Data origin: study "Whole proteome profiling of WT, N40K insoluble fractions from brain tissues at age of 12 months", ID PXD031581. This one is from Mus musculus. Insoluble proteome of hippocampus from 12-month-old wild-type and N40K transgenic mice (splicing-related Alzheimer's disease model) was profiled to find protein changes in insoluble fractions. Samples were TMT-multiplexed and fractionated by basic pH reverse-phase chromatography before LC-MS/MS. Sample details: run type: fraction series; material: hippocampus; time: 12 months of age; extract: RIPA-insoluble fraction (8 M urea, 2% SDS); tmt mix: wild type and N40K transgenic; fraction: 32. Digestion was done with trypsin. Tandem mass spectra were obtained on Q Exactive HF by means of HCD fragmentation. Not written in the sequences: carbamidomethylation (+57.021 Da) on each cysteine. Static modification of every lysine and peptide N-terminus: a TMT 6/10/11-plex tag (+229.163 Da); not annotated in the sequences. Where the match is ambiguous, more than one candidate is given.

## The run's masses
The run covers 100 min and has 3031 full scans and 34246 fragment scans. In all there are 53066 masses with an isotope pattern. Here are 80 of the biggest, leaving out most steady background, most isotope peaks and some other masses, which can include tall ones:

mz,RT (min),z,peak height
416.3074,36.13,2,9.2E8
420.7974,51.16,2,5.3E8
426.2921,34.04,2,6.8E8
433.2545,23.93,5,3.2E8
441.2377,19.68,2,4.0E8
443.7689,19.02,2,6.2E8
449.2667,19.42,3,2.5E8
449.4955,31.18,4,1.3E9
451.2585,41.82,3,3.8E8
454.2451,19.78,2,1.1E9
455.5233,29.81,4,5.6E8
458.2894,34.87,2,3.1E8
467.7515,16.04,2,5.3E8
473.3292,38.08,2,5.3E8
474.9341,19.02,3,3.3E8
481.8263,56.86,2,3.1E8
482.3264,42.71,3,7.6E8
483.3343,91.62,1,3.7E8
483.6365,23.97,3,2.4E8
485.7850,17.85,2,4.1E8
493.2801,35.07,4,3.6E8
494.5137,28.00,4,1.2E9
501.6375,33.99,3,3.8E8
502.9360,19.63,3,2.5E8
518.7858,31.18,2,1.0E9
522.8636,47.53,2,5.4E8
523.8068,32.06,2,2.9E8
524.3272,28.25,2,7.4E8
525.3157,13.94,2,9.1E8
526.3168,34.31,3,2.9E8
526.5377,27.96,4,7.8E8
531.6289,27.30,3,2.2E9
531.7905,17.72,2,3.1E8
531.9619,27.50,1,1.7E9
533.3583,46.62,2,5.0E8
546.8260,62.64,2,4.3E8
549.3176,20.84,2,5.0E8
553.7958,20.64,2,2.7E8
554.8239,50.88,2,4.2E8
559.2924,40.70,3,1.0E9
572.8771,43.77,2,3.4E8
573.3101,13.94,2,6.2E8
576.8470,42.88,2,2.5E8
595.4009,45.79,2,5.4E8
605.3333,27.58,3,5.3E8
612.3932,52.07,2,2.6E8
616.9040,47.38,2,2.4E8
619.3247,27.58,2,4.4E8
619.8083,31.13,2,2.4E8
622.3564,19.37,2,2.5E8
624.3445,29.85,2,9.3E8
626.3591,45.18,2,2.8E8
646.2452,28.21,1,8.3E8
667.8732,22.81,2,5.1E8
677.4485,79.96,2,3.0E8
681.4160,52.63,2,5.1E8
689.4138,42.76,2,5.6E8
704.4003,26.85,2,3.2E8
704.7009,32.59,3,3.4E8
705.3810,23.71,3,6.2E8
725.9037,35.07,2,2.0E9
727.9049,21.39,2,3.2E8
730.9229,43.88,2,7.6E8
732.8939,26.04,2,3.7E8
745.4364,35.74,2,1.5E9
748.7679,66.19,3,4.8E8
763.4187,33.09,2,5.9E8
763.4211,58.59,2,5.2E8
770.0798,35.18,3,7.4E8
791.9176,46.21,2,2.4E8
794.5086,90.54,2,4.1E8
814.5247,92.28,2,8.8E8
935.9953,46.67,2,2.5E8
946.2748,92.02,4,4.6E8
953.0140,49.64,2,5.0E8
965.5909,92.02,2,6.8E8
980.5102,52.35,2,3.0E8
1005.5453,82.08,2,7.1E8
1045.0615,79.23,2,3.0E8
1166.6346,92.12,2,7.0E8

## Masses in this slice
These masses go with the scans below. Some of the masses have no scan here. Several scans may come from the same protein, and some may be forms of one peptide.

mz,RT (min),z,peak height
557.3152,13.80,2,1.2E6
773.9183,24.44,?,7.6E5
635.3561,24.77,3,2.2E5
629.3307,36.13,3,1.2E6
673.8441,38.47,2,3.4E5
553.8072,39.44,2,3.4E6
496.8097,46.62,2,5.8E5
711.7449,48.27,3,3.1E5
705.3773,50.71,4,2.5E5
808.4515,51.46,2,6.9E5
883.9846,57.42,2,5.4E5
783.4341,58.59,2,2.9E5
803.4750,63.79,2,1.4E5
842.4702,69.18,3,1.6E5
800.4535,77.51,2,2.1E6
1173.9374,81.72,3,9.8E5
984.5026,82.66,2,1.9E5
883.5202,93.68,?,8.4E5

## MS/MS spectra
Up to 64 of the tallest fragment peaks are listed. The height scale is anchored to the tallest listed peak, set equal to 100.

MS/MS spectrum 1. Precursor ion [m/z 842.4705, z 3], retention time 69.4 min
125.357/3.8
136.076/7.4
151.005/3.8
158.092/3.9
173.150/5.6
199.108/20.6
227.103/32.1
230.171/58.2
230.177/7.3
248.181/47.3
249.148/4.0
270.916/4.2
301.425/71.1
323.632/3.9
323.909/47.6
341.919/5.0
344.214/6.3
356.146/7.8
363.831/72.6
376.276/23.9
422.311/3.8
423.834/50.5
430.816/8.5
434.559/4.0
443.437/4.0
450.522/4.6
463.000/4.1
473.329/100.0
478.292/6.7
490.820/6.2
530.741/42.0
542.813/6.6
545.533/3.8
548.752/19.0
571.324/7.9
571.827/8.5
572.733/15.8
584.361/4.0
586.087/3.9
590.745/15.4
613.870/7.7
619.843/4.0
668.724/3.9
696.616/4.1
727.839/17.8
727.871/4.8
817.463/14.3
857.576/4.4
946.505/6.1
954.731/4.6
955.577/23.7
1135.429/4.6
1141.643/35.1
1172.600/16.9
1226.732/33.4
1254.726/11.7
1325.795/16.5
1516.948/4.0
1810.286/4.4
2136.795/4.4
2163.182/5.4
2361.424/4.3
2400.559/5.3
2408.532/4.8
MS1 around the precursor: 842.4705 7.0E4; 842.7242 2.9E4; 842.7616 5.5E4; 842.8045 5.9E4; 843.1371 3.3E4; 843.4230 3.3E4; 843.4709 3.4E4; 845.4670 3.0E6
Likeliest peptide: VRELIDEGIVPEEGGTEPK (0.99)
Interpreted peaks:
125.357/3.8 "?"
136.076/7.4 "?"
151.005/3.8 "?"
158.092/3.9 "?"
173.150/5.6 "?"
199.108/20.6 "?"
227.103/32.1 "?"
230.171/58.2 "tag ion"
230.177/7.3 "?"
248.181/47.3 "?"
249.148/4.0 "?"
270.916/4.2 "?"
301.425/71.1 "?"
323.632/3.9 "?"
323.909/47.6 "?"
341.919/5.0 "?"
344.214/6.3 "?"
356.146/7.8 "internal PEE"
363.831/72.6 "?"
376.276/23.9 "y1"
422.311/3.8 "?"
423.834/50.5 "?"
430.816/8.5 "?"
434.559/4.0 "?"
443.437/4.0 "?"
450.522/4.6 "?"
463.000/4.1 "?"
473.329/100.0 "y2"
478.292/6.7 "b6(2+)"
490.820/6.2 "?"
530.741/42.0 "?"
542.813/6.6 "b7(2+)"
545.533/3.8 "?"
548.752/19.0 "?"
571.324/7.9 "b8(2+)"
571.827/8.5 "b8(2+)+i"
572.733/15.8 "?"
584.361/4.0 "y3-H2O"
586.087/3.9 "?"
590.745/15.4 "?"
613.870/7.7 "?"
619.843/4.0 "?"
668.724/3.9 "?"
696.616/4.1 "?"
727.839/17.8 "?"
727.871/4.8 "?"
817.463/14.3 "y6"
857.576/4.4 "?"
946.505/6.1 "y7"
954.731/4.6 "?"
955.577/23.7 "b6"
1135.429/4.6 "?"
1141.643/35.1 "b8"
1172.600/16.9 "y9"
1226.732/33.4 "a9"
1254.726/11.7 "b9"
1325.795/16.5 "?"
1516.948/4.0 "?"
1810.286/4.4 "?"
2136.795/4.4 "?"
2163.182/5.4 "?"
2361.424/4.3 "?"
2400.559/5.3 "?"
2408.532/4.8 "?"

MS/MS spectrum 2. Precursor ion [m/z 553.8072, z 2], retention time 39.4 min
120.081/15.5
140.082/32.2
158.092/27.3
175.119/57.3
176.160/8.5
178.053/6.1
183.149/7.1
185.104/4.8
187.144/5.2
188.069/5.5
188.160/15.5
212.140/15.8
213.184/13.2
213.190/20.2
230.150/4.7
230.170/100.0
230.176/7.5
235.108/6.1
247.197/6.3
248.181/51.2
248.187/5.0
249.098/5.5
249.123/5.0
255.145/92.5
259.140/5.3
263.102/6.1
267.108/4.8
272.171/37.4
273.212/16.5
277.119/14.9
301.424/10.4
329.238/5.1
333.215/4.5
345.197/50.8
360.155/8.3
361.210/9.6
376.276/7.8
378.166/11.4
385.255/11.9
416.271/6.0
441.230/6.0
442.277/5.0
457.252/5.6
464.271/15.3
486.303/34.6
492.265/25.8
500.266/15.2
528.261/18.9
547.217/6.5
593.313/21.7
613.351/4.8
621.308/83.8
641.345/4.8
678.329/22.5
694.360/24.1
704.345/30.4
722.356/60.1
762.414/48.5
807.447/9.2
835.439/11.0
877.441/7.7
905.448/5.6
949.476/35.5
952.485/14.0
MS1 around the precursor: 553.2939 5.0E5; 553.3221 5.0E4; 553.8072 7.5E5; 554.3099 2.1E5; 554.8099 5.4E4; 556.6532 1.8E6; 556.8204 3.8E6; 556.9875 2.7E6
Likeliest peptide: DFETLPR (0.99)
Interpreted peaks:
120.081/15.5 "imm(F)"
140.082/32.2 "?"
158.092/27.3 "y1-NH3"
175.119/57.3 "y1"
176.160/8.5 "?"
178.053/6.1 "?"
183.149/7.1 "?"
185.104/4.8 "?"
187.144/5.2 "?"
188.069/5.5 "?"
188.160/15.5 "?"
212.140/15.8 "?"
213.184/13.2 "?"
213.190/20.2 "?"
230.150/4.7 "?"
230.170/100.0 "tag ion"
230.176/7.5 "?"
235.108/6.1 "?"
247.197/6.3 "?"
248.181/51.2 "?"
248.187/5.0 "?"
249.098/5.5 "?"
249.123/5.0 "internal FE-CO"
255.145/92.5 "y2-NH3"
259.140/5.3 "?"
263.102/6.1 "?"
267.108/4.8 "?"
272.171/37.4 "y2"
273.212/16.5 "?"
277.119/14.9 "internal FE"
301.424/10.4 "?"
329.238/5.1 "?"
333.215/4.5 "?"
345.197/50.8 "b1"
360.155/8.3 "internal FET-H2O"
361.210/9.6 "?"
376.276/7.8 "?"
378.166/11.4 "internal FET"
385.255/11.9 "y3"
416.271/6.0 "?"
441.230/6.0 "?"
442.277/5.0 "?"
457.252/5.6 "?"
464.271/15.3 "a2"
486.303/34.6 "y4"
492.265/25.8 "b2"
500.266/15.2 "?"
528.261/18.9 "?"
547.217/6.5 "?"
593.313/21.7 "a3"
613.351/4.8 "?"
621.308/83.8 "b3"
641.345/4.8 "?"
678.329/22.5 "?"
694.360/24.1 "a4"
704.345/30.4 "b4-H2O"
722.356/60.1 "b4"
762.414/48.5 "y6"
807.447/9.2 "a5"
835.439/11.0 "b5"
877.441/7.7 "?"
905.448/5.6 "?"
949.476/35.5 "?"
952.485/14.0 "?"

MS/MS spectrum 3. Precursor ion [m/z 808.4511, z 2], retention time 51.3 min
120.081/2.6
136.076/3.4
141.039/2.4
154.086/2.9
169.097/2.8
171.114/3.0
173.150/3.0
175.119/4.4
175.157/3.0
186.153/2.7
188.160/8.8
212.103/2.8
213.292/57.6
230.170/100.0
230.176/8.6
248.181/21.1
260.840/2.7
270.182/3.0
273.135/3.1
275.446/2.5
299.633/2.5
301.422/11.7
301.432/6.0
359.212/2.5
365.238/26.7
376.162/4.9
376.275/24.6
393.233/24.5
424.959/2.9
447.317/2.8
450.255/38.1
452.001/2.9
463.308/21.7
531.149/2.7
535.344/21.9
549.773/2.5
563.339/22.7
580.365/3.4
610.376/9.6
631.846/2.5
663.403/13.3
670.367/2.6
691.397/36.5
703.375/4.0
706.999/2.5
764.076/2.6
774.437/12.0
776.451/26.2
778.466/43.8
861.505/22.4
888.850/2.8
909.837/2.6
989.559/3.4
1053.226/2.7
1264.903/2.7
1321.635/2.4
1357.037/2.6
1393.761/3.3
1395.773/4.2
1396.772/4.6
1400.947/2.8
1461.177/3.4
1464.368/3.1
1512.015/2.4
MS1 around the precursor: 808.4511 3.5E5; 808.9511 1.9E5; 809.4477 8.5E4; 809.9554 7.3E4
Likeliest peptide: YGIQM(ox)PAFSK (0.99)
Interpreted peaks:
120.081/2.6 "imm(F)"
136.076/3.4 "imm(Y)"
141.039/2.4 "?"
154.086/2.9 "?"
169.097/2.8 "internal PA"
171.114/3.0 "internal GI"
173.150/3.0 "?"
175.119/4.4 "?"
175.157/3.0 "?"
186.153/2.7 "?"
188.160/8.8 "?"
212.103/2.8 "?"
213.292/57.6 "?"
230.170/100.0 "tag ion"
230.176/8.6 "?"
248.181/21.1 "?"
260.840/2.7 "?"
270.182/3.0 "?"
273.135/3.1 "?"
275.446/2.5 "?"
299.633/2.5 "?"
301.422/11.7 "?"
301.432/6.0 "?"
359.212/2.5 "?"
365.238/26.7 "a1"
376.162/4.9 "?"
376.275/24.6 "y1"
393.233/24.5 "b1"
424.959/2.9 "?"
447.317/2.8 "?"
450.255/38.1 "b2"
452.001/2.9 "?"
463.308/21.7 "y2"
531.149/2.7 "?"
535.344/21.9 "a3"
549.773/2.5 "?"
563.339/22.7 "b3"
580.365/3.4 "?"
610.376/9.6 "y3"
631.846/2.5 "?"
663.403/13.3 "y4-H2O"
670.367/2.6 "?"
691.397/36.5 "b4"
703.375/4.0 "?"
706.999/2.5 "?"
764.076/2.6 "?"
774.437/12.0 "b5-CH4SO"
776.451/26.2 "precursor-CH4SO(2+)"
778.466/43.8 "y5"
861.505/22.4 "y6-CH4SO"
888.850/2.8 "?"
909.837/2.6 "?"
989.559/3.4 "y7-CH4SO"
1053.226/2.7 "?"
1264.903/2.7 "?"
1321.635/2.4 "?"
1357.037/2.6 "?"
1393.761/3.3 "?"
1395.773/4.2 "?"
1396.772/4.6 "?"
1400.947/2.8 "?"
1461.177/3.4 "?"
1464.368/3.1 "?"
1512.015/2.4 "?"

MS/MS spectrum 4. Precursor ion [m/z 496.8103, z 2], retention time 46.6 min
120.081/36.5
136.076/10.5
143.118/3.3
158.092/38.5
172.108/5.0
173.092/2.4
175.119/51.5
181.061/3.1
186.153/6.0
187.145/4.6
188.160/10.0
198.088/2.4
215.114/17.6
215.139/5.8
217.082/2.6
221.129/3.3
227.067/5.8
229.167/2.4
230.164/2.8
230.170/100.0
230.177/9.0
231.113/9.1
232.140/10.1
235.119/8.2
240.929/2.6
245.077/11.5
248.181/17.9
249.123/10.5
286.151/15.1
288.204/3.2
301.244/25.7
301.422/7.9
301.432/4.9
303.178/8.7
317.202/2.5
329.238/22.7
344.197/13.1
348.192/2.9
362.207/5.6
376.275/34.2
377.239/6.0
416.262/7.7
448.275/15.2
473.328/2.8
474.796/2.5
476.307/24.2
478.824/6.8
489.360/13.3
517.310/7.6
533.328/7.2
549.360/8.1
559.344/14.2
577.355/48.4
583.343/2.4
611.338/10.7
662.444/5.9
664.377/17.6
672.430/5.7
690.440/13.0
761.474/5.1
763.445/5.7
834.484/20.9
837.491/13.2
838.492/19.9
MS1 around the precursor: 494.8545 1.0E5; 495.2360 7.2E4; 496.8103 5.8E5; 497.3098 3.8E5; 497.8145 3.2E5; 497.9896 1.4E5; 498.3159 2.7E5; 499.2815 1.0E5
Likeliest peptide: VFTLAGR (0.99)
Interpreted peaks:
120.081/36.5 "imm(F)"
136.076/10.5 "?"
143.118/3.3 "?"
158.092/38.5 "y1-NH3"
172.108/5.0 "?"
173.092/2.4 "?"
175.119/51.5 "y1"
181.061/3.1 "?"
186.153/6.0 "?"
187.145/4.6 "internal TL-CO"
188.160/10.0 "?"
198.088/2.4 "?"
215.114/17.6 "y2-NH3"
215.139/5.8 "internal TL"
217.082/2.6 "?"
221.129/3.3 "internal FT-CO"
227.067/5.8 "?"
229.167/2.4 "?"
230.164/2.8 "?"
230.170/100.0 "tag ion"
230.177/9.0 "?"
231.113/9.1 "internal FT-H2O"
232.140/10.1 "y2"
235.119/8.2 "?"
240.929/2.6 "?"
245.077/11.5 "?"
248.181/17.9 "?"
249.123/10.5 "internal FT"
286.151/15.1 "y3-NH3"
288.204/3.2 "?"
301.244/25.7 "a1"
301.422/7.9 "?"
301.432/4.9 "?"
303.178/8.7 "y3"
317.202/2.5 "?"
329.238/22.7 "b1"
344.197/13.1 "internal FTL-H2O"
348.192/2.9 "?"
362.207/5.6 "internal FTL"
376.275/34.2 "?"
377.239/6.0 "?"
416.262/7.7 "y4"
448.275/15.2 "?"
473.328/2.8 "?"
474.796/2.5 "?"
476.307/24.2 "b2"
478.824/6.8 "?"
489.360/13.3 "?"
517.310/7.6 "y5"
533.328/7.2 "?"
549.360/8.1 "a3"
559.344/14.2 "b3-H2O"
577.355/48.4 "b3"
583.343/2.4 "?"
611.338/10.7 "?"
662.444/5.9 "a4"
664.377/17.6 "y6"
672.430/5.7 "b4-H2O"
690.440/13.0 "b4"
761.474/5.1 "b5"
763.445/5.7 "?"
834.484/20.9 "?"
837.491/13.2 "?"
838.492/19.9 "?"

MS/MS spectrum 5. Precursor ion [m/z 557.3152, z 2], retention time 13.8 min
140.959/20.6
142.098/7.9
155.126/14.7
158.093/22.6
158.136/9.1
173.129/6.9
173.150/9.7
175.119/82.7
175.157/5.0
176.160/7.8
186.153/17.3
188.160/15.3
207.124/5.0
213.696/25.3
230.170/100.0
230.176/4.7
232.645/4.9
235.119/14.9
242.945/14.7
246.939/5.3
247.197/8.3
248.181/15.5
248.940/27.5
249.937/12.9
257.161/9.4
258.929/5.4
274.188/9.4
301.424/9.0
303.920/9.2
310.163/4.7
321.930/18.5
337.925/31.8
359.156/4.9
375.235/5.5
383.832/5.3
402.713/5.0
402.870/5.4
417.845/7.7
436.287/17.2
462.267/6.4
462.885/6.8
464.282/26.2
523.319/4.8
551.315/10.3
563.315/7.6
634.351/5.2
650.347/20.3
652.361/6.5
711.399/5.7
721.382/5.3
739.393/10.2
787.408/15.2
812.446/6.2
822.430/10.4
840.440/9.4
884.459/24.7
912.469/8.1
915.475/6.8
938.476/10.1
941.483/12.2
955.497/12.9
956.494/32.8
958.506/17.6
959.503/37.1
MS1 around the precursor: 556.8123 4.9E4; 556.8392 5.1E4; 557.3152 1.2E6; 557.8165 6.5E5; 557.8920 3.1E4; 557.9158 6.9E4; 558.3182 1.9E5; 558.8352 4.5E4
Likeliest peptide: PHSTSTVR (0.99)
Interpreted peaks:
140.959/20.6 "?"
142.098/7.9 "?"
155.126/14.7 "?"
158.093/22.6 "y1-NH3"
158.136/9.1 "?"
173.129/6.9 "?"
173.150/9.7 "?"
175.119/82.7 "y1"
175.157/5.0 "?"
176.160/7.8 "?"
186.153/17.3 "?"
188.160/15.3 "?"
207.124/5.0 "?"
213.696/25.3 "?"
230.170/100.0 "tag ion"
230.176/4.7 "?"
232.645/4.9 "?"
235.119/14.9 "?"
242.945/14.7 "?"
246.939/5.3 "?"
247.197/8.3 "?"
248.181/15.5 "?"
248.940/27.5 "?"
249.937/12.9 "?"
257.161/9.4 "y2-NH3"
258.929/5.4 "?"
274.188/9.4 "y2"
301.424/9.0 "?"
303.920/9.2 "?"
310.163/4.7 "?"
321.930/18.5 "?"
337.925/31.8 "?"
359.156/4.9 "?"
375.235/5.5 "y3"
383.832/5.3 "?"
402.713/5.0 "?"
402.870/5.4 "?"
417.845/7.7 "?"
436.287/17.2 "a2"
462.267/6.4 "y4"
462.885/6.8 "?"
464.282/26.2 "b2"
523.319/4.8 "a3"
551.315/10.3 "b3"
563.315/7.6 "y5"
634.351/5.2 "b4-H2O"
650.347/20.3 "y6"
652.361/6.5 "b4"
711.399/5.7 "a5"
721.382/5.3 "b5-H2O"
739.393/10.2 "b5"
787.408/15.2 "y7"
812.446/6.2 "a6"
822.430/10.4 "b6-H2O"
840.440/9.4 "b6"
884.459/24.7 "?"
912.469/8.1 "?"
915.475/6.8 "?"
938.476/10.1 "?"
941.483/12.2 "?"
955.497/12.9 "?"
956.494/32.8 "?"
958.506/17.6 "?"
959.503/37.1 "?"

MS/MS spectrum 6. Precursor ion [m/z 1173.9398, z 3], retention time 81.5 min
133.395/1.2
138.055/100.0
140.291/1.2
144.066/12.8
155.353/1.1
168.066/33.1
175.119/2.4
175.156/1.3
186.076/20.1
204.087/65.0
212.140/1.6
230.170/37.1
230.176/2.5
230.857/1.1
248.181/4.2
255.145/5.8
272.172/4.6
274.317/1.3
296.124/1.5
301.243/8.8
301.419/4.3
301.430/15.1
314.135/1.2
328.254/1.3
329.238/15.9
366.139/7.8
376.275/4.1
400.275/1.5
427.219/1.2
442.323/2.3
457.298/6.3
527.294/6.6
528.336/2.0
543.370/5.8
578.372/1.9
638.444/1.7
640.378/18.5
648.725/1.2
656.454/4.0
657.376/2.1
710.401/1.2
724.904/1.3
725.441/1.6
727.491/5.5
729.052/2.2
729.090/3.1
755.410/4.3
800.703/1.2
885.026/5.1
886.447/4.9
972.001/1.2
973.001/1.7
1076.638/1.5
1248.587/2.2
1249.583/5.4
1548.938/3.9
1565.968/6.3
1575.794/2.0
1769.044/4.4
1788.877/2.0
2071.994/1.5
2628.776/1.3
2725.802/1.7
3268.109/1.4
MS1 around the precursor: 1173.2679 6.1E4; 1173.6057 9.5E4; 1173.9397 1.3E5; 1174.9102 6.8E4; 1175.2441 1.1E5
Likeliest peptide: VQAENDFGKGPEPDTIIGYSGEDLPSAPR with an M+2 precursor (0.90)
Interpreted peaks:
133.395/1.2 "?"
138.055/100.0 "?"
140.291/1.2 "?"
144.066/12.8 "?"
155.353/1.1 "?"
168.066/33.1 "?"
175.119/2.4 "y1"
175.156/1.3 "?"
186.076/20.1 "?"
204.087/65.0 "?"
212.140/1.6 "?"
230.170/37.1 "tag ion"
230.176/2.5 "?"
230.857/1.1 "?"
248.181/4.2 "?"
255.145/5.8 "y2-NH3"
272.172/4.6 "y2"
274.317/1.3 "?"
296.124/1.5 "?"
301.243/8.8 "a1"
301.419/4.3 "?"
301.430/15.1 "?"
314.135/1.2 "?"
328.254/1.3 "?"
329.238/15.9 "b1"
366.139/7.8 "?"
376.275/4.1 "?"
400.275/1.5 "?"
427.219/1.2 "?"
442.323/2.3 "?"
457.298/6.3 "b2"
527.294/6.6 "y5"
528.336/2.0 "b3"
543.370/5.8 "?"
578.372/1.9 "?"
638.444/1.7 "?"
640.378/18.5 "y6"
648.725/1.2 "?"
656.454/4.0 "?"
657.376/2.1 "b4"
710.401/1.2 "?"
724.904/1.3 "?"
725.441/1.6 "?"
727.491/5.5 "?"
729.052/2.2 "?"
729.090/3.1 "?"
755.410/4.3 "y7"
800.703/1.2 "?"
885.026/5.1 "?"
886.447/4.9 "b6"
972.001/1.2 "b14(2+)"
973.001/1.7 "?"
1076.638/1.5 "?"
1248.587/2.2 "y12"
1249.583/5.4 "y12+i"
1548.938/3.9 "?"
1565.968/6.3 "?"
1575.794/2.0 "y15"
1769.044/4.4 "?"
1788.877/2.0 "?"
2071.994/1.5 "?"
2628.776/1.3 "?"
2725.802/1.7 "?"
3268.109/1.4 "?"

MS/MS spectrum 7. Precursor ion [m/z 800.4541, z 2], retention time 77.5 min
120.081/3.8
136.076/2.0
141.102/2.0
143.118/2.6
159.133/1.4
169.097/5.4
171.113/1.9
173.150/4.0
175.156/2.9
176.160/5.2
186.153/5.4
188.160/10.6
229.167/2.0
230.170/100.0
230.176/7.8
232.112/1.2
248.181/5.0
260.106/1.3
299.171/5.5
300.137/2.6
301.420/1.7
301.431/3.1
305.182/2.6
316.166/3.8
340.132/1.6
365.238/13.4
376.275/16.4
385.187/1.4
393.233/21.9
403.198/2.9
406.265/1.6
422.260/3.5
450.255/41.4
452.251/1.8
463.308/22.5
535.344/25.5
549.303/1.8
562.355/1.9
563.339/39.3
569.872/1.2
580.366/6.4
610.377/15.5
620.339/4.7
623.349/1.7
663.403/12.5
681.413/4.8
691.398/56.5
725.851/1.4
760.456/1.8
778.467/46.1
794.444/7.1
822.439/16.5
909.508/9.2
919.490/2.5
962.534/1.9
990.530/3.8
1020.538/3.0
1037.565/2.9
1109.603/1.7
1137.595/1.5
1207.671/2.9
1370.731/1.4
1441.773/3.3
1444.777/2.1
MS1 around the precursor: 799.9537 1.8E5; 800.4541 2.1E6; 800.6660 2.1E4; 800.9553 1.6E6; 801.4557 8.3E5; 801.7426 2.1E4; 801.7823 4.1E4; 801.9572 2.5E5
Relative to scan 3, this peptide measures about 15.99 Da lighter. Shared peaks include that scan's b1, b2, b3, b4, y1, y2, y3 and y5.
Likeliest peptide: YGIQMPAFSK (0.99)
Interpreted peaks:
120.081/3.8 "imm(F)"
136.076/2.0 "imm(Y)"
141.102/2.0 "internal PA-CO"
143.118/2.6 "internal GI-CO"
159.133/1.4 "?"
169.097/5.4 "internal PA"
171.113/1.9 "internal GI"
173.150/4.0 "?"
175.156/2.9 "?"
176.160/5.2 "?"
186.153/5.4 "?"
188.160/10.6 "?"
229.167/2.0 "?"
230.170/100.0 "tag ion"
230.176/7.8 "?"
232.112/1.2 "internal QM-CO"
248.181/5.0 "?"
260.106/1.3 "internal QM"
299.171/5.5 "internal GIQ"
300.137/2.6 "internal MPA"
301.420/1.7 "?"
301.431/3.1 "?"
305.182/2.6 "?"
316.166/3.8 "internal PAF"
340.132/1.6 "?"
365.238/13.4 "a1"
376.275/16.4 "y1"
385.187/1.4 "?"
393.233/21.9 "b1"
403.198/2.9 "internal PAFS"
406.265/1.6 "?"
422.260/3.5 "a2"
450.255/41.4 "b2"
452.251/1.8 "?"
463.308/22.5 "y2"
535.344/25.5 "a3"
549.303/1.8 "?"
562.355/1.9 "?"
563.339/39.3 "b3"
569.872/1.2 "?"
580.366/6.4 "?"
610.377/15.5 "y3"
620.339/4.7 "?"
623.349/1.7 "?"
663.403/12.5 "y4-H2O"
681.413/4.8 "y4"
691.398/56.5 "b4"
725.851/1.4 "?"
760.456/1.8 "y5-H2O"
778.467/46.1 "y5"
794.444/7.1 "a5"
822.439/16.5 "b5"
909.508/9.2 "y6"
919.490/2.5 "b6"
962.534/1.9 "a7"
990.530/3.8 "b7"
1020.538/3.0 "y7-NH3"
1037.565/2.9 "y7"
1109.603/1.7 "a8"
1137.595/1.5 "b8"
1207.671/2.9 "y9"
1370.731/1.4 "?"
1441.773/3.3 "?"
1444.777/2.1 "?"

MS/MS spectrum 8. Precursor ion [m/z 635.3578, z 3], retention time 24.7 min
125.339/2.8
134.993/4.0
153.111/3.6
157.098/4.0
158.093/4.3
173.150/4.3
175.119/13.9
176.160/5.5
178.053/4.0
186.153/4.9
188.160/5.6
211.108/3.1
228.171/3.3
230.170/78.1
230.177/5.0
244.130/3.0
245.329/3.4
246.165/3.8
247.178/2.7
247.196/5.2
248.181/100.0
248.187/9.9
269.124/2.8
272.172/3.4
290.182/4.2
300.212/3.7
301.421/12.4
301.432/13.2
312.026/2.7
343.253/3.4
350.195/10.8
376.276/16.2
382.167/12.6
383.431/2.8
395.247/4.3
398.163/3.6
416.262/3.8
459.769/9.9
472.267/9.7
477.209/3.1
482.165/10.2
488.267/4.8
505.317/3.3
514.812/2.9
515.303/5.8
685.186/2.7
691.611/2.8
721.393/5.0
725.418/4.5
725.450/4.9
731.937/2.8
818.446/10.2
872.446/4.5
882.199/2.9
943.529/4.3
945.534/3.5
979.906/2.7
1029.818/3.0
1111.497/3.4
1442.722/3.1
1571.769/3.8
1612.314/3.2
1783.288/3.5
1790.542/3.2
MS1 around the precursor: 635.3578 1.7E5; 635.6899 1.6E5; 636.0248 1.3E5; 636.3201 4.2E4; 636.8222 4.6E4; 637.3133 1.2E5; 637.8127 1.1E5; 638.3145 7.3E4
Likeliest peptide: no peptide assigned

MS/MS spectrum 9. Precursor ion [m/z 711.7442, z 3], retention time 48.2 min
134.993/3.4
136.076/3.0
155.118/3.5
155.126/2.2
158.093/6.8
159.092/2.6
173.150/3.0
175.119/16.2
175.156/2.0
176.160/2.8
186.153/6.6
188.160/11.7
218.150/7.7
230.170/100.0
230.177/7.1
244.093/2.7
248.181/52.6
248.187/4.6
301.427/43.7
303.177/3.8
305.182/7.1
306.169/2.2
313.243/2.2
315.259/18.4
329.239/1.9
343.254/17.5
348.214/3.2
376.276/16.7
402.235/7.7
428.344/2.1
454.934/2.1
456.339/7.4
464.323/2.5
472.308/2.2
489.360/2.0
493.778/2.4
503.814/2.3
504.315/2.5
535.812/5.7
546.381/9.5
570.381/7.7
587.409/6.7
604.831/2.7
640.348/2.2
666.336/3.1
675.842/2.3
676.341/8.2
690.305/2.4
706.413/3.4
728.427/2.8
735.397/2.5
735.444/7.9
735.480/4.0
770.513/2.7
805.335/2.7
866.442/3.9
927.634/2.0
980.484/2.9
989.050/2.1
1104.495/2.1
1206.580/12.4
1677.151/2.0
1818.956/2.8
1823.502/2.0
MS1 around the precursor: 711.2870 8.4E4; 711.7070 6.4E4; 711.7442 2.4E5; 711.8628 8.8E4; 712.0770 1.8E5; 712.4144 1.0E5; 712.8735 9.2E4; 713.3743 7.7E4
Likeliest peptide: LLNKPENCCGLK (0.99)
Interpreted peaks:
134.993/3.4 "?"
136.076/3.0 "?"
155.118/3.5 "?"
155.126/2.2 "?"
158.093/6.8 "?"
159.092/2.6 "?"
173.150/3.0 "?"
175.119/16.2 "?"
175.156/2.0 "?"
176.160/2.8 "?"
186.153/6.6 "?"
188.160/11.7 "?"
218.150/7.7 "?"
230.170/100.0 "tag ion"
230.177/7.1 "?"
244.093/2.7 "?"
248.181/52.6 "?"
248.187/4.6 "?"
301.427/43.7 "?"
303.177/3.8 "?"
305.182/7.1 "?"
306.169/2.2 "?"
313.243/2.2 "?"
315.259/18.4 "a1"
329.239/1.9 "?"
343.254/17.5 "b1"
348.214/3.2 "?"
376.276/16.7 "y1"
402.235/7.7 "?"
428.344/2.1 "a2"
454.934/2.1 "?"
456.339/7.4 "b2"
464.323/2.5 "b4(2+)"
472.308/2.2 "?"
489.360/2.0 "y2"
493.778/2.4 "?"
503.814/2.3 "?"
504.315/2.5 "?"
535.812/5.7 "?"
546.381/9.5 "y3"
570.381/7.7 "b3"
587.409/6.7 "?"
604.831/2.7 "?"
640.348/2.2 "?"
666.336/3.1 "?"
675.842/2.3 "?"
676.341/8.2 "?"
690.305/2.4 "?"
706.413/3.4 "y4"
728.427/2.8 "?"
735.397/2.5 "?"
735.444/7.9 "?"
735.480/4.0 "?"
770.513/2.7 "?"
805.335/2.7 "?"
866.442/3.9 "y5"
927.634/2.0 "b4"
980.484/2.9 "y6"
989.050/2.1 "?"
1104.495/2.1 "?"
1206.580/12.4 "y8"
1677.151/2.0 "?"
1818.956/2.8 "?"
1823.502/2.0 "?"

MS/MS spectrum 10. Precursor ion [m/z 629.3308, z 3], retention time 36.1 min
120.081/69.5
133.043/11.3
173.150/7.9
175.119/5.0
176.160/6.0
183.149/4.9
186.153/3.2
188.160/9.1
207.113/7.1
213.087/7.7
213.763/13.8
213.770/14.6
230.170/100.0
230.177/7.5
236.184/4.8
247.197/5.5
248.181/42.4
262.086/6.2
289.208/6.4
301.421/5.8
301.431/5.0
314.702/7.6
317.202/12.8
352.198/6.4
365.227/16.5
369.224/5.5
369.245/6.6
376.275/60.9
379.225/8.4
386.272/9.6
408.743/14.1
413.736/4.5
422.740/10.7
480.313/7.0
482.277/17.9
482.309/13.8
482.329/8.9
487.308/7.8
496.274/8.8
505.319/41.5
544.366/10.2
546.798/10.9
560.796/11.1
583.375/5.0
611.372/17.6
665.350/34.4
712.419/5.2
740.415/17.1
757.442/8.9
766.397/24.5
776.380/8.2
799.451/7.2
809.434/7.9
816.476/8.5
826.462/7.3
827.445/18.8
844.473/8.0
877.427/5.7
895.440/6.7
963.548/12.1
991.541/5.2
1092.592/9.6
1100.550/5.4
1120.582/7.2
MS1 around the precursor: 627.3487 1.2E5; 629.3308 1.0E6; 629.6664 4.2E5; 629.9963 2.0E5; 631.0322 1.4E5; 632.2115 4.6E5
Likeliest peptide: RIEESFETCEK (0.99)
Interpreted peaks:
120.081/69.5 "imm(F)"
133.043/11.3 "imm(C(cam))"
173.150/7.9 "?"
175.119/5.0 "?"
176.160/6.0 "?"
183.149/4.9 "?"
186.153/3.2 "?"
188.160/9.1 "?"
207.113/7.1 "?"
213.087/7.7 "?"
213.763/13.8 "?"
213.770/14.6 "?"
230.170/100.0 "tag ion"
230.177/7.5 "?"
236.184/4.8 "?"
247.197/5.5 "?"
248.181/42.4 "?"
262.086/6.2 "internal TC"
289.208/6.4 "?"
301.421/5.8 "?"
301.431/5.0 "?"
314.702/7.6 "b3(2+)"
317.202/12.8 "?"
352.198/6.4 "?"
365.227/16.5 "?"
369.224/5.5 "?"
369.245/6.6 "?"
376.275/60.9 "y1"
379.225/8.4 "b4(2+)"
386.272/9.6 "b1"
408.743/14.1 "?"
413.736/4.5 "b5-H2O(2+)"
422.740/10.7 "b5(2+)"
480.313/7.0 "?"
482.277/17.9 "?"
482.309/13.8 "?"
482.329/8.9 "b2-NH3"
487.308/7.8 "y2-H2O"
496.274/8.8 "b6(2+)"
505.319/41.5 "y2"
544.366/10.2 "?"
546.798/10.9 "?"
560.796/11.1 "b7(2+)"
583.375/5.0 "?"
611.372/17.6 "b3-NH3"
665.350/34.4 "y3"
712.419/5.2 "?"
740.415/17.1 "b4-NH3"
757.442/8.9 "b4"
766.397/24.5 "y4"
776.380/8.2 "?"
799.451/7.2 "?"
809.434/7.9 "?"
816.476/8.5 "a5"
826.462/7.3 "b5-H2O"
827.445/18.8 "b5-NH3"
844.473/8.0 "b5"
877.427/5.7 "y5-H2O"
895.440/6.7 "y5"
963.548/12.1 "a6"
991.541/5.2 "b6"
1092.592/9.6 "a7"
1100.550/5.4 "?"
1120.582/7.2 "b7"

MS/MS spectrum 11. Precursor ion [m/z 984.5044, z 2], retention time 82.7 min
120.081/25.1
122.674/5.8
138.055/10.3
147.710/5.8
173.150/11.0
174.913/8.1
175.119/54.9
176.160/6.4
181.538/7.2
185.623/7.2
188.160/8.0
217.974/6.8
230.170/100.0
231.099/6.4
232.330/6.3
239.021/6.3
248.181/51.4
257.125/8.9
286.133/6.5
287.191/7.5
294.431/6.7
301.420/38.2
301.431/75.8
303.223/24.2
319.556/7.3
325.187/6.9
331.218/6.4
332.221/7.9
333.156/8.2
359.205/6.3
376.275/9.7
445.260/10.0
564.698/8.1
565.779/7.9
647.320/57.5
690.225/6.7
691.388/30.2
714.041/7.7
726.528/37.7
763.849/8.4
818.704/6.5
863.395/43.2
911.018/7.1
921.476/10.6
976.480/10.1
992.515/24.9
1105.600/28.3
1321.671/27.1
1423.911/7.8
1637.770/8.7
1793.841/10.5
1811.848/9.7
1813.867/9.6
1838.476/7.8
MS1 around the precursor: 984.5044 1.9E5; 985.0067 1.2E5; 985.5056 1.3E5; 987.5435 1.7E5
Likeliest peptide: TNSDSELATEFANAIR (0.90)
Interpreted peaks:
120.081/25.1 "imm(F)"
122.674/5.8 "?"
138.055/10.3 "?"
147.710/5.8 "?"
173.150/11.0 "?"
174.913/8.1 "?"
175.119/54.9 "y1"
176.160/6.4 "?"
181.538/7.2 "?"
185.623/7.2 "?"
188.160/8.0 "?"
217.974/6.8 "?"
230.170/100.0 "tag ion"
231.099/6.4 "?"
232.330/6.3 "?"
239.021/6.3 "?"
248.181/51.4 "?"
257.125/8.9 "internal ANA"
286.133/6.5 "?"
287.191/7.5 "?"
294.431/6.7 "?"
301.420/38.2 "?"
301.431/75.8 "?"
303.223/24.2 "a1"
319.556/7.3 "?"
325.187/6.9 "?"
331.218/6.4 "b1"
332.221/7.9 "?"
333.156/8.2 "internal FAN"
359.205/6.3 "?"
376.275/9.7 "?"
445.260/10.0 "b2"
564.698/8.1 "?"
565.779/7.9 "?"
647.320/57.5 "b4"
690.225/6.7 "?"
691.388/30.2 "y6"
714.041/7.7 "?"
726.528/37.7 "?"
763.849/8.4 "?"
818.704/6.5 "?"
863.395/43.2 "b6"
911.018/7.1 "?"
921.476/10.6 "y8"
976.480/10.1 "b7"
992.515/24.9 "y9"
1105.600/28.3 "y10"
1321.671/27.1 "y12"
1423.911/7.8 "?"
1637.770/8.7 "y15"
1793.841/10.5 "?"
1811.848/9.7 "?"
1813.867/9.6 "?"
1838.476/7.8 "?"

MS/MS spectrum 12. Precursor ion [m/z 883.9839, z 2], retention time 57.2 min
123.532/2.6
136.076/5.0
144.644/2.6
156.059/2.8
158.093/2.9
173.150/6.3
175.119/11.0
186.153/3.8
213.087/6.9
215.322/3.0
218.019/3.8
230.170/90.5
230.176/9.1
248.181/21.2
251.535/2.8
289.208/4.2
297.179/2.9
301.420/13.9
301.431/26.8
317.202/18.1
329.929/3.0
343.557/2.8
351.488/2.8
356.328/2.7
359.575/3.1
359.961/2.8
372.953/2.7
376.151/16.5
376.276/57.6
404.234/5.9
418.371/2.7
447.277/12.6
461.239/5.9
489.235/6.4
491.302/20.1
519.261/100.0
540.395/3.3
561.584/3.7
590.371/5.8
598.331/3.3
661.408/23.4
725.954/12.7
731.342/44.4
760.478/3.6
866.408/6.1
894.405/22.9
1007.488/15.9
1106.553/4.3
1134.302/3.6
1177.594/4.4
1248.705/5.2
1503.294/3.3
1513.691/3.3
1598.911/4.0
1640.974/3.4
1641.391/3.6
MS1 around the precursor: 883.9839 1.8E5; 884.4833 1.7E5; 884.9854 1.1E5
Likeliest peptide: SSDPDYLVAVDK (0.99)
Interpreted peaks:
123.532/2.6 "?"
136.076/5.0 "imm(Y)"
144.644/2.6 "?"
156.059/2.8 "?"
158.093/2.9 "?"
173.150/6.3 "?"
175.119/11.0 "?"
186.153/3.8 "?"
213.087/6.9 "internal DP"
215.322/3.0 "?"
218.019/3.8 "?"
230.170/90.5 "tag ion"
230.176/9.1 "?"
248.181/21.2 "?"
251.535/2.8 "?"
289.208/4.2 "a1"
297.179/2.9 "?"
301.420/13.9 "?"
301.431/26.8 "?"
317.202/18.1 "b1"
329.929/3.0 "?"
343.557/2.8 "?"
351.488/2.8 "?"
356.328/2.7 "?"
359.575/3.1 "?"
359.961/2.8 "?"
372.953/2.7 "?"
376.151/16.5 "internal PDY"
376.276/57.6 "y1"
404.234/5.9 "b2"
418.371/2.7 "?"
447.277/12.6 "?"
461.239/5.9 "?"
489.235/6.4 "internal PDYL"
491.302/20.1 "y2"
519.261/100.0 "b3"
540.395/3.3 "?"
561.584/3.7 "?"
590.371/5.8 "y3"
598.331/3.3 "?"
661.408/23.4 "y4"
725.954/12.7 "?"
731.342/44.4 "b5"
760.478/3.6 "y5"
866.408/6.1 "a6"
894.405/22.9 "b6"
1007.488/15.9 "b7"
1106.553/4.3 "b8"
1134.302/3.6 "?"
1177.594/4.4 "b9"
1248.705/5.2 "y9"
1503.294/3.3 "?"
1513.691/3.3 "?"
1598.911/4.0 "?"
1640.974/3.4 "?"
1641.391/3.6 "?"

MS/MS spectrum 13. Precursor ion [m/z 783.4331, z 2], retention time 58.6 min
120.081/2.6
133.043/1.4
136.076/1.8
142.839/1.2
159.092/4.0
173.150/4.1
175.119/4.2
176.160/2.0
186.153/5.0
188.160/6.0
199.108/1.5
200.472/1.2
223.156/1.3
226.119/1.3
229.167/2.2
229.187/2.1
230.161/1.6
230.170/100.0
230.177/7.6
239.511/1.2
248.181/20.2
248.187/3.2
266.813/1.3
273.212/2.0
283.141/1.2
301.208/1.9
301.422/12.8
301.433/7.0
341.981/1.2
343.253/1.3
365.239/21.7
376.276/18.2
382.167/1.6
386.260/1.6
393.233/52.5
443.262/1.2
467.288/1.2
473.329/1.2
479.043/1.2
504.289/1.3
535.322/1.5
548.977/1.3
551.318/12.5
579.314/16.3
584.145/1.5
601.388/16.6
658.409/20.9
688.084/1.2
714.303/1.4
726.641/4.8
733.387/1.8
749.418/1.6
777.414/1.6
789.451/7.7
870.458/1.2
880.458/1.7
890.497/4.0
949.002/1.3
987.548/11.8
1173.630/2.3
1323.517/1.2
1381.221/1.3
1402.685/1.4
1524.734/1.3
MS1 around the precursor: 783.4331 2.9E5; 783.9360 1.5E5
Likeliest peptide: YWPTMGPQK (0.99)
Interpreted peaks:
120.081/2.6 "?"
133.043/1.4 "?"
136.076/1.8 "imm(Y)"
142.839/1.2 "?"
159.092/4.0 "imm(W)"
173.150/4.1 "?"
175.119/4.2 "?"
176.160/2.0 "?"
186.153/5.0 "?"
188.160/6.0 "?"
199.108/1.5 "internal PT"
200.472/1.2 "?"
223.156/1.3 "?"
226.119/1.3 "internal PQ"
229.167/2.2 "?"
229.187/2.1 "?"
230.161/1.6 "?"
230.170/100.0 "tag ion"
230.177/7.6 "?"
239.511/1.2 "?"
248.181/20.2 "?"
248.187/3.2 "?"
266.813/1.3 "?"
273.212/2.0 "?"
283.141/1.2 "internal GPQ"
301.208/1.9 "?"
301.422/12.8 "?"
301.433/7.0 "?"
341.981/1.2 "?"
343.253/1.3 "?"
365.239/21.7 "a1"
376.276/18.2 "y1"
382.167/1.6 "?"
386.260/1.6 "?"
393.233/52.5 "b1"
443.262/1.2 "?"
467.288/1.2 "?"
473.329/1.2 "?"
479.043/1.2 "?"
504.289/1.3 "?"
535.322/1.5 "?"
548.977/1.3 "?"
551.318/12.5 "a2"
579.314/16.3 "b2"
584.145/1.5 "?"
601.388/16.6 "y3"
658.409/20.9 "y4"
688.084/1.2 "?"
714.303/1.4 "?"
726.641/4.8 "?"
733.387/1.8 "?"
749.418/1.6 "a4"
777.414/1.6 "b4"
789.451/7.7 "y5"
870.458/1.2 "?"
880.458/1.7 "?"
890.497/4.0 "y6"
949.002/1.3 "?"
987.548/11.8 "y7"
1173.630/2.3 "y8"
1323.517/1.2 "?"
1381.221/1.3 "?"
1402.685/1.4 "?"
1524.734/1.3 "?"

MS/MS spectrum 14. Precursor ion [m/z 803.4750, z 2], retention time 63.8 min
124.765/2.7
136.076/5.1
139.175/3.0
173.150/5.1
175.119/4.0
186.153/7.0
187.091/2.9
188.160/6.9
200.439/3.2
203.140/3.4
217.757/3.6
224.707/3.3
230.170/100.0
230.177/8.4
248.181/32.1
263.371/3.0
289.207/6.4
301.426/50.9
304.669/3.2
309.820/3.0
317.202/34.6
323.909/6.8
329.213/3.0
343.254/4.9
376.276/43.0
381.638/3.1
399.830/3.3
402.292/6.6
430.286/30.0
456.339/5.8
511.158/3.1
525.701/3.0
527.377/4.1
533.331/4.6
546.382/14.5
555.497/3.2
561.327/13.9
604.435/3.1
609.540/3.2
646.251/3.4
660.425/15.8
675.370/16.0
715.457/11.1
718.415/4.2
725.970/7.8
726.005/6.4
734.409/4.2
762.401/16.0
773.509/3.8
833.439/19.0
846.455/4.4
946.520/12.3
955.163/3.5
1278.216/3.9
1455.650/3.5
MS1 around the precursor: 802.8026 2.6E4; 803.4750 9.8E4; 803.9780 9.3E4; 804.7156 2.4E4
Likeliest peptide: SLMNSAINGIK (0.99)
Interpreted peaks:
124.765/2.7 "?"
136.076/5.1 "?"
139.175/3.0 "?"
173.150/5.1 "?"
175.119/4.0 "?"
186.153/7.0 "?"
187.091/2.9 "?"
188.160/6.9 "?"
200.439/3.2 "?"
203.140/3.4 "?"
217.757/3.6 "?"
224.707/3.3 "?"
230.170/100.0 "tag ion"
230.177/8.4 "?"
248.181/32.1 "?"
263.371/3.0 "?"
289.207/6.4 "a1"
301.426/50.9 "?"
304.669/3.2 "?"
309.820/3.0 "?"
317.202/34.6 "b1"
323.909/6.8 "?"
329.213/3.0 "?"
343.254/4.9 "?"
376.276/43.0 "y1"
381.638/3.1 "?"
399.830/3.3 "?"
402.292/6.6 "a2"
430.286/30.0 "b2"
456.339/5.8 "?"
511.158/3.1 "?"
525.701/3.0 "?"
527.377/4.1 "?"
533.331/4.6 "a3"
546.382/14.5 "y3"
555.497/3.2 "?"
561.327/13.9 "b3"
604.435/3.1 "?"
609.540/3.2 "?"
646.251/3.4 "?"
660.425/15.8 "y4"
675.370/16.0 "b4"
715.457/11.1 "?"
718.415/4.2 "?"
725.970/7.8 "?"
726.005/6.4 "?"
734.409/4.2 "a5"
762.401/16.0 "b5"
773.509/3.8 "y5"
833.439/19.0 "b6"
846.455/4.4 "?"
946.520/12.3 "b7"
955.163/3.5 "?"
1278.216/3.9 "?"
1455.650/3.5 "?"

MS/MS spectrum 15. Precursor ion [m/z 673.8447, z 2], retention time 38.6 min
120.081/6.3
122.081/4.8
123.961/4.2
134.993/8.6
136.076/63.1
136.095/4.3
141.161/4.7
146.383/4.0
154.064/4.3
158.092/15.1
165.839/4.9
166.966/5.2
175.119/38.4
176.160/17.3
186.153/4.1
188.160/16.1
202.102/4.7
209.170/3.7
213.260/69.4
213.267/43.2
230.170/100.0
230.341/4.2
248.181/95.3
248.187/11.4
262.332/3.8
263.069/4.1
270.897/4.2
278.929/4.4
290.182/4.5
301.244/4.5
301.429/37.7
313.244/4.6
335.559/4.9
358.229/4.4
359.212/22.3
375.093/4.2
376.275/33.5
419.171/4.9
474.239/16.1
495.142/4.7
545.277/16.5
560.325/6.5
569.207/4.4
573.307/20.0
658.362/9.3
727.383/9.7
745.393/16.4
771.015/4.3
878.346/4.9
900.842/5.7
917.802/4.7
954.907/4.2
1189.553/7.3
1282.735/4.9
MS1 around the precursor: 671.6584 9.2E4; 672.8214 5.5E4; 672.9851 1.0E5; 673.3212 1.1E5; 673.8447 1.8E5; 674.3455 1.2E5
Likeliest peptide: EDAISYYTR (0.80); alternatively something else (0.20)
Interpreted peaks:
120.081/6.3 "?"
122.081/4.8 "?"
123.961/4.2 "?"
134.993/8.6 "?"
136.076/63.1 "imm(Y)"
136.095/4.3 "?"
141.161/4.7 "?"
146.383/4.0 "?"
154.064/4.3 "?"
158.092/15.1 "y1-NH3"
165.839/4.9 "?"
166.966/5.2 "?"
175.119/38.4 "y1"
176.160/17.3 "?"
186.153/4.1 "?"
188.160/16.1 "?"
202.102/4.7 "?"
209.170/3.7 "?"
213.260/69.4 "?"
213.267/43.2 "?"
230.170/100.0 "tag ion"
230.341/4.2 "?"
248.181/95.3 "?"
248.187/11.4 "?"
262.332/3.8 "?"
263.069/4.1 "?"
270.897/4.2 "?"
278.929/4.4 "?"
290.182/4.5 "?"
301.244/4.5 "?"
301.429/37.7 "?"
313.244/4.6 "?"
335.559/4.9 "?"
358.229/4.4 "?"
359.212/22.3 "b1"
375.093/4.2 "?"
376.275/33.5 "?"
419.171/4.9 "?"
474.239/16.1 "b2"
495.142/4.7 "?"
545.277/16.5 "b3"
560.325/6.5 "?"
569.207/4.4 "?"
573.307/20.0 "?"
658.362/9.3 "b4"
727.383/9.7 "b5-H2O"
745.393/16.4 "b5"
771.015/4.3 "?"
878.346/4.9 "?"
900.842/5.7 "?"
917.802/4.7 "?"
954.907/4.2 "?"
1189.553/7.3 "?"
1282.735/4.9 "?"

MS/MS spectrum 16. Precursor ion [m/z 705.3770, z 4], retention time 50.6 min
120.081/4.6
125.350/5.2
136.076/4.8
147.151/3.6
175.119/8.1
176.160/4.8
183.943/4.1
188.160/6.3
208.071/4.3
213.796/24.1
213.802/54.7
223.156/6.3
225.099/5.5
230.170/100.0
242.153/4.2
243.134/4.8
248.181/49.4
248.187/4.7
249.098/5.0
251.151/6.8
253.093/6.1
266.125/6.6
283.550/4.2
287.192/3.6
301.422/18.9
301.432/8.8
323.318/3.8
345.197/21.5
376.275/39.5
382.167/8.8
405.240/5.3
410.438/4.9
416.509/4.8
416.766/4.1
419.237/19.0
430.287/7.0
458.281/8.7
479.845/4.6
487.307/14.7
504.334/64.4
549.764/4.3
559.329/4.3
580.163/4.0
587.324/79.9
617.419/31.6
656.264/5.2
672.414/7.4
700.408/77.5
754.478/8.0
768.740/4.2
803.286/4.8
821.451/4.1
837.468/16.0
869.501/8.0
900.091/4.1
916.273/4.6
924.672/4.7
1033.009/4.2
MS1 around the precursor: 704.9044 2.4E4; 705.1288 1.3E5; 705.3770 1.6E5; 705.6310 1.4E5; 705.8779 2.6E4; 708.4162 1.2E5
Likeliest peptide: DIELHLESSSHQETLDHIQK with an M+1 precursor (0.98)
Interpreted peaks:
120.081/4.6 "?"
125.350/5.2 "?"
136.076/4.8 "?"
147.151/3.6 "?"
175.119/8.1 "?"
176.160/4.8 "?"
183.943/4.1 "?"
188.160/6.3 "?"
208.071/4.3 "?"
213.796/24.1 "?"
213.802/54.7 "?"
223.156/6.3 "internal LH-CO"
225.099/5.5 "internal SH"
230.170/100.0 "tag ion"
242.153/4.2 "?"
243.134/4.8 "internal IE"
248.181/49.4 "?"
248.187/4.7 "?"
249.098/5.0 "?"
251.151/6.8 "internal LH"
253.093/6.1 "internal DH"
266.125/6.6 "internal HQ"
283.550/4.2 "?"
287.192/3.6 "?"
301.422/18.9 "?"
301.432/8.8 "?"
323.318/3.8 "?"
345.197/21.5 "b1"
376.275/39.5 "y1"
382.167/8.8 "?"
405.240/5.3 "?"
410.438/4.9 "?"
416.509/4.8 "?"
416.766/4.1 "?"
419.237/19.0 "b5(2+)"
430.287/7.0 "a2"
458.281/8.7 "b2"
479.845/4.6 "?"
487.307/14.7 "y2-NH3"
504.334/64.4 "y2"
549.764/4.3 "?"
559.329/4.3 "a3"
580.163/4.0 "?"
587.324/79.9 "b3"
617.419/31.6 "y3"
656.264/5.2 "?"
672.414/7.4 "a4"
700.408/77.5 "b4"
754.478/8.0 "y4"
768.740/4.2 "?"
803.286/4.8 "?"
821.451/4.1 "?"
837.468/16.0 "b5"
869.501/8.0 "y5"
900.091/4.1 "?"
916.273/4.6 "?"
924.672/4.7 "?"
1033.009/4.2 "?"

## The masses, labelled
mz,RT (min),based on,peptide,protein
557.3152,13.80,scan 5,PHSTSTVR,Ca4
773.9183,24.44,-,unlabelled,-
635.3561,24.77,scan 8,unlabelled,-
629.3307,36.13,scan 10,RIEESFETCEK,Fer
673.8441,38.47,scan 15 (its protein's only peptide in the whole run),EDAISYYTR (uncertain),"Tmem63a, if the peptide is right (rests on one peptide)"
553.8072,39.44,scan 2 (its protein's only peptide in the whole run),DFETLPR,Vwf (rests on one peptide)
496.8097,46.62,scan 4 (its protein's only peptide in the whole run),VFTLAGR,Fcsk (rests on one peptide)
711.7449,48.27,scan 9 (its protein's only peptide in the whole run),LLNKPENCCGLK,Chuk (rests on one peptide)
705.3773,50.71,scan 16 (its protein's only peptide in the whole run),DIELHLESSSHQETLDHIQK with an M+1 precursor,Znf326 (rests on one peptide)
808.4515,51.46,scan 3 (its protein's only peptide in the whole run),YGIQM(ox)PAFSK,Iqgap2 (or a close relative) (rests on one peptide)
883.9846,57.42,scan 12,SSDPDYLVAVDK,Glb1
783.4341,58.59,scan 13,YWPTMGPQK,Glb1
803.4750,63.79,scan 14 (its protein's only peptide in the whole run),SLMNSAINGIK,Myo5c (rests on one peptide)
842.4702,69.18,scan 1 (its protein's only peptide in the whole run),VRELIDEGIVPEEGGTEPK,Zc3hc1 (rests on one peptide)
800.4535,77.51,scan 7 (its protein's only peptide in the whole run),YGIQMPAFSK,Iqgap2 (or a close relative) (rests on one peptide)
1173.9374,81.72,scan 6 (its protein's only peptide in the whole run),VQAENDFGKGPEPDTIIGYSGEDLPSAPR with an M+2 precursor,Nfasc (rests on one peptide)
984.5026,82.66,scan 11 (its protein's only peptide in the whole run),TNSDSELATEFANAIR,Mcc (rests on one peptide)
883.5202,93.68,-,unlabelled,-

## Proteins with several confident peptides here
- Scans 12 and 13: 2 peptides of Beta-galactosidase (Glb1, P23780). These scans cover residues 150-161 and 593-601 of its 647 residues.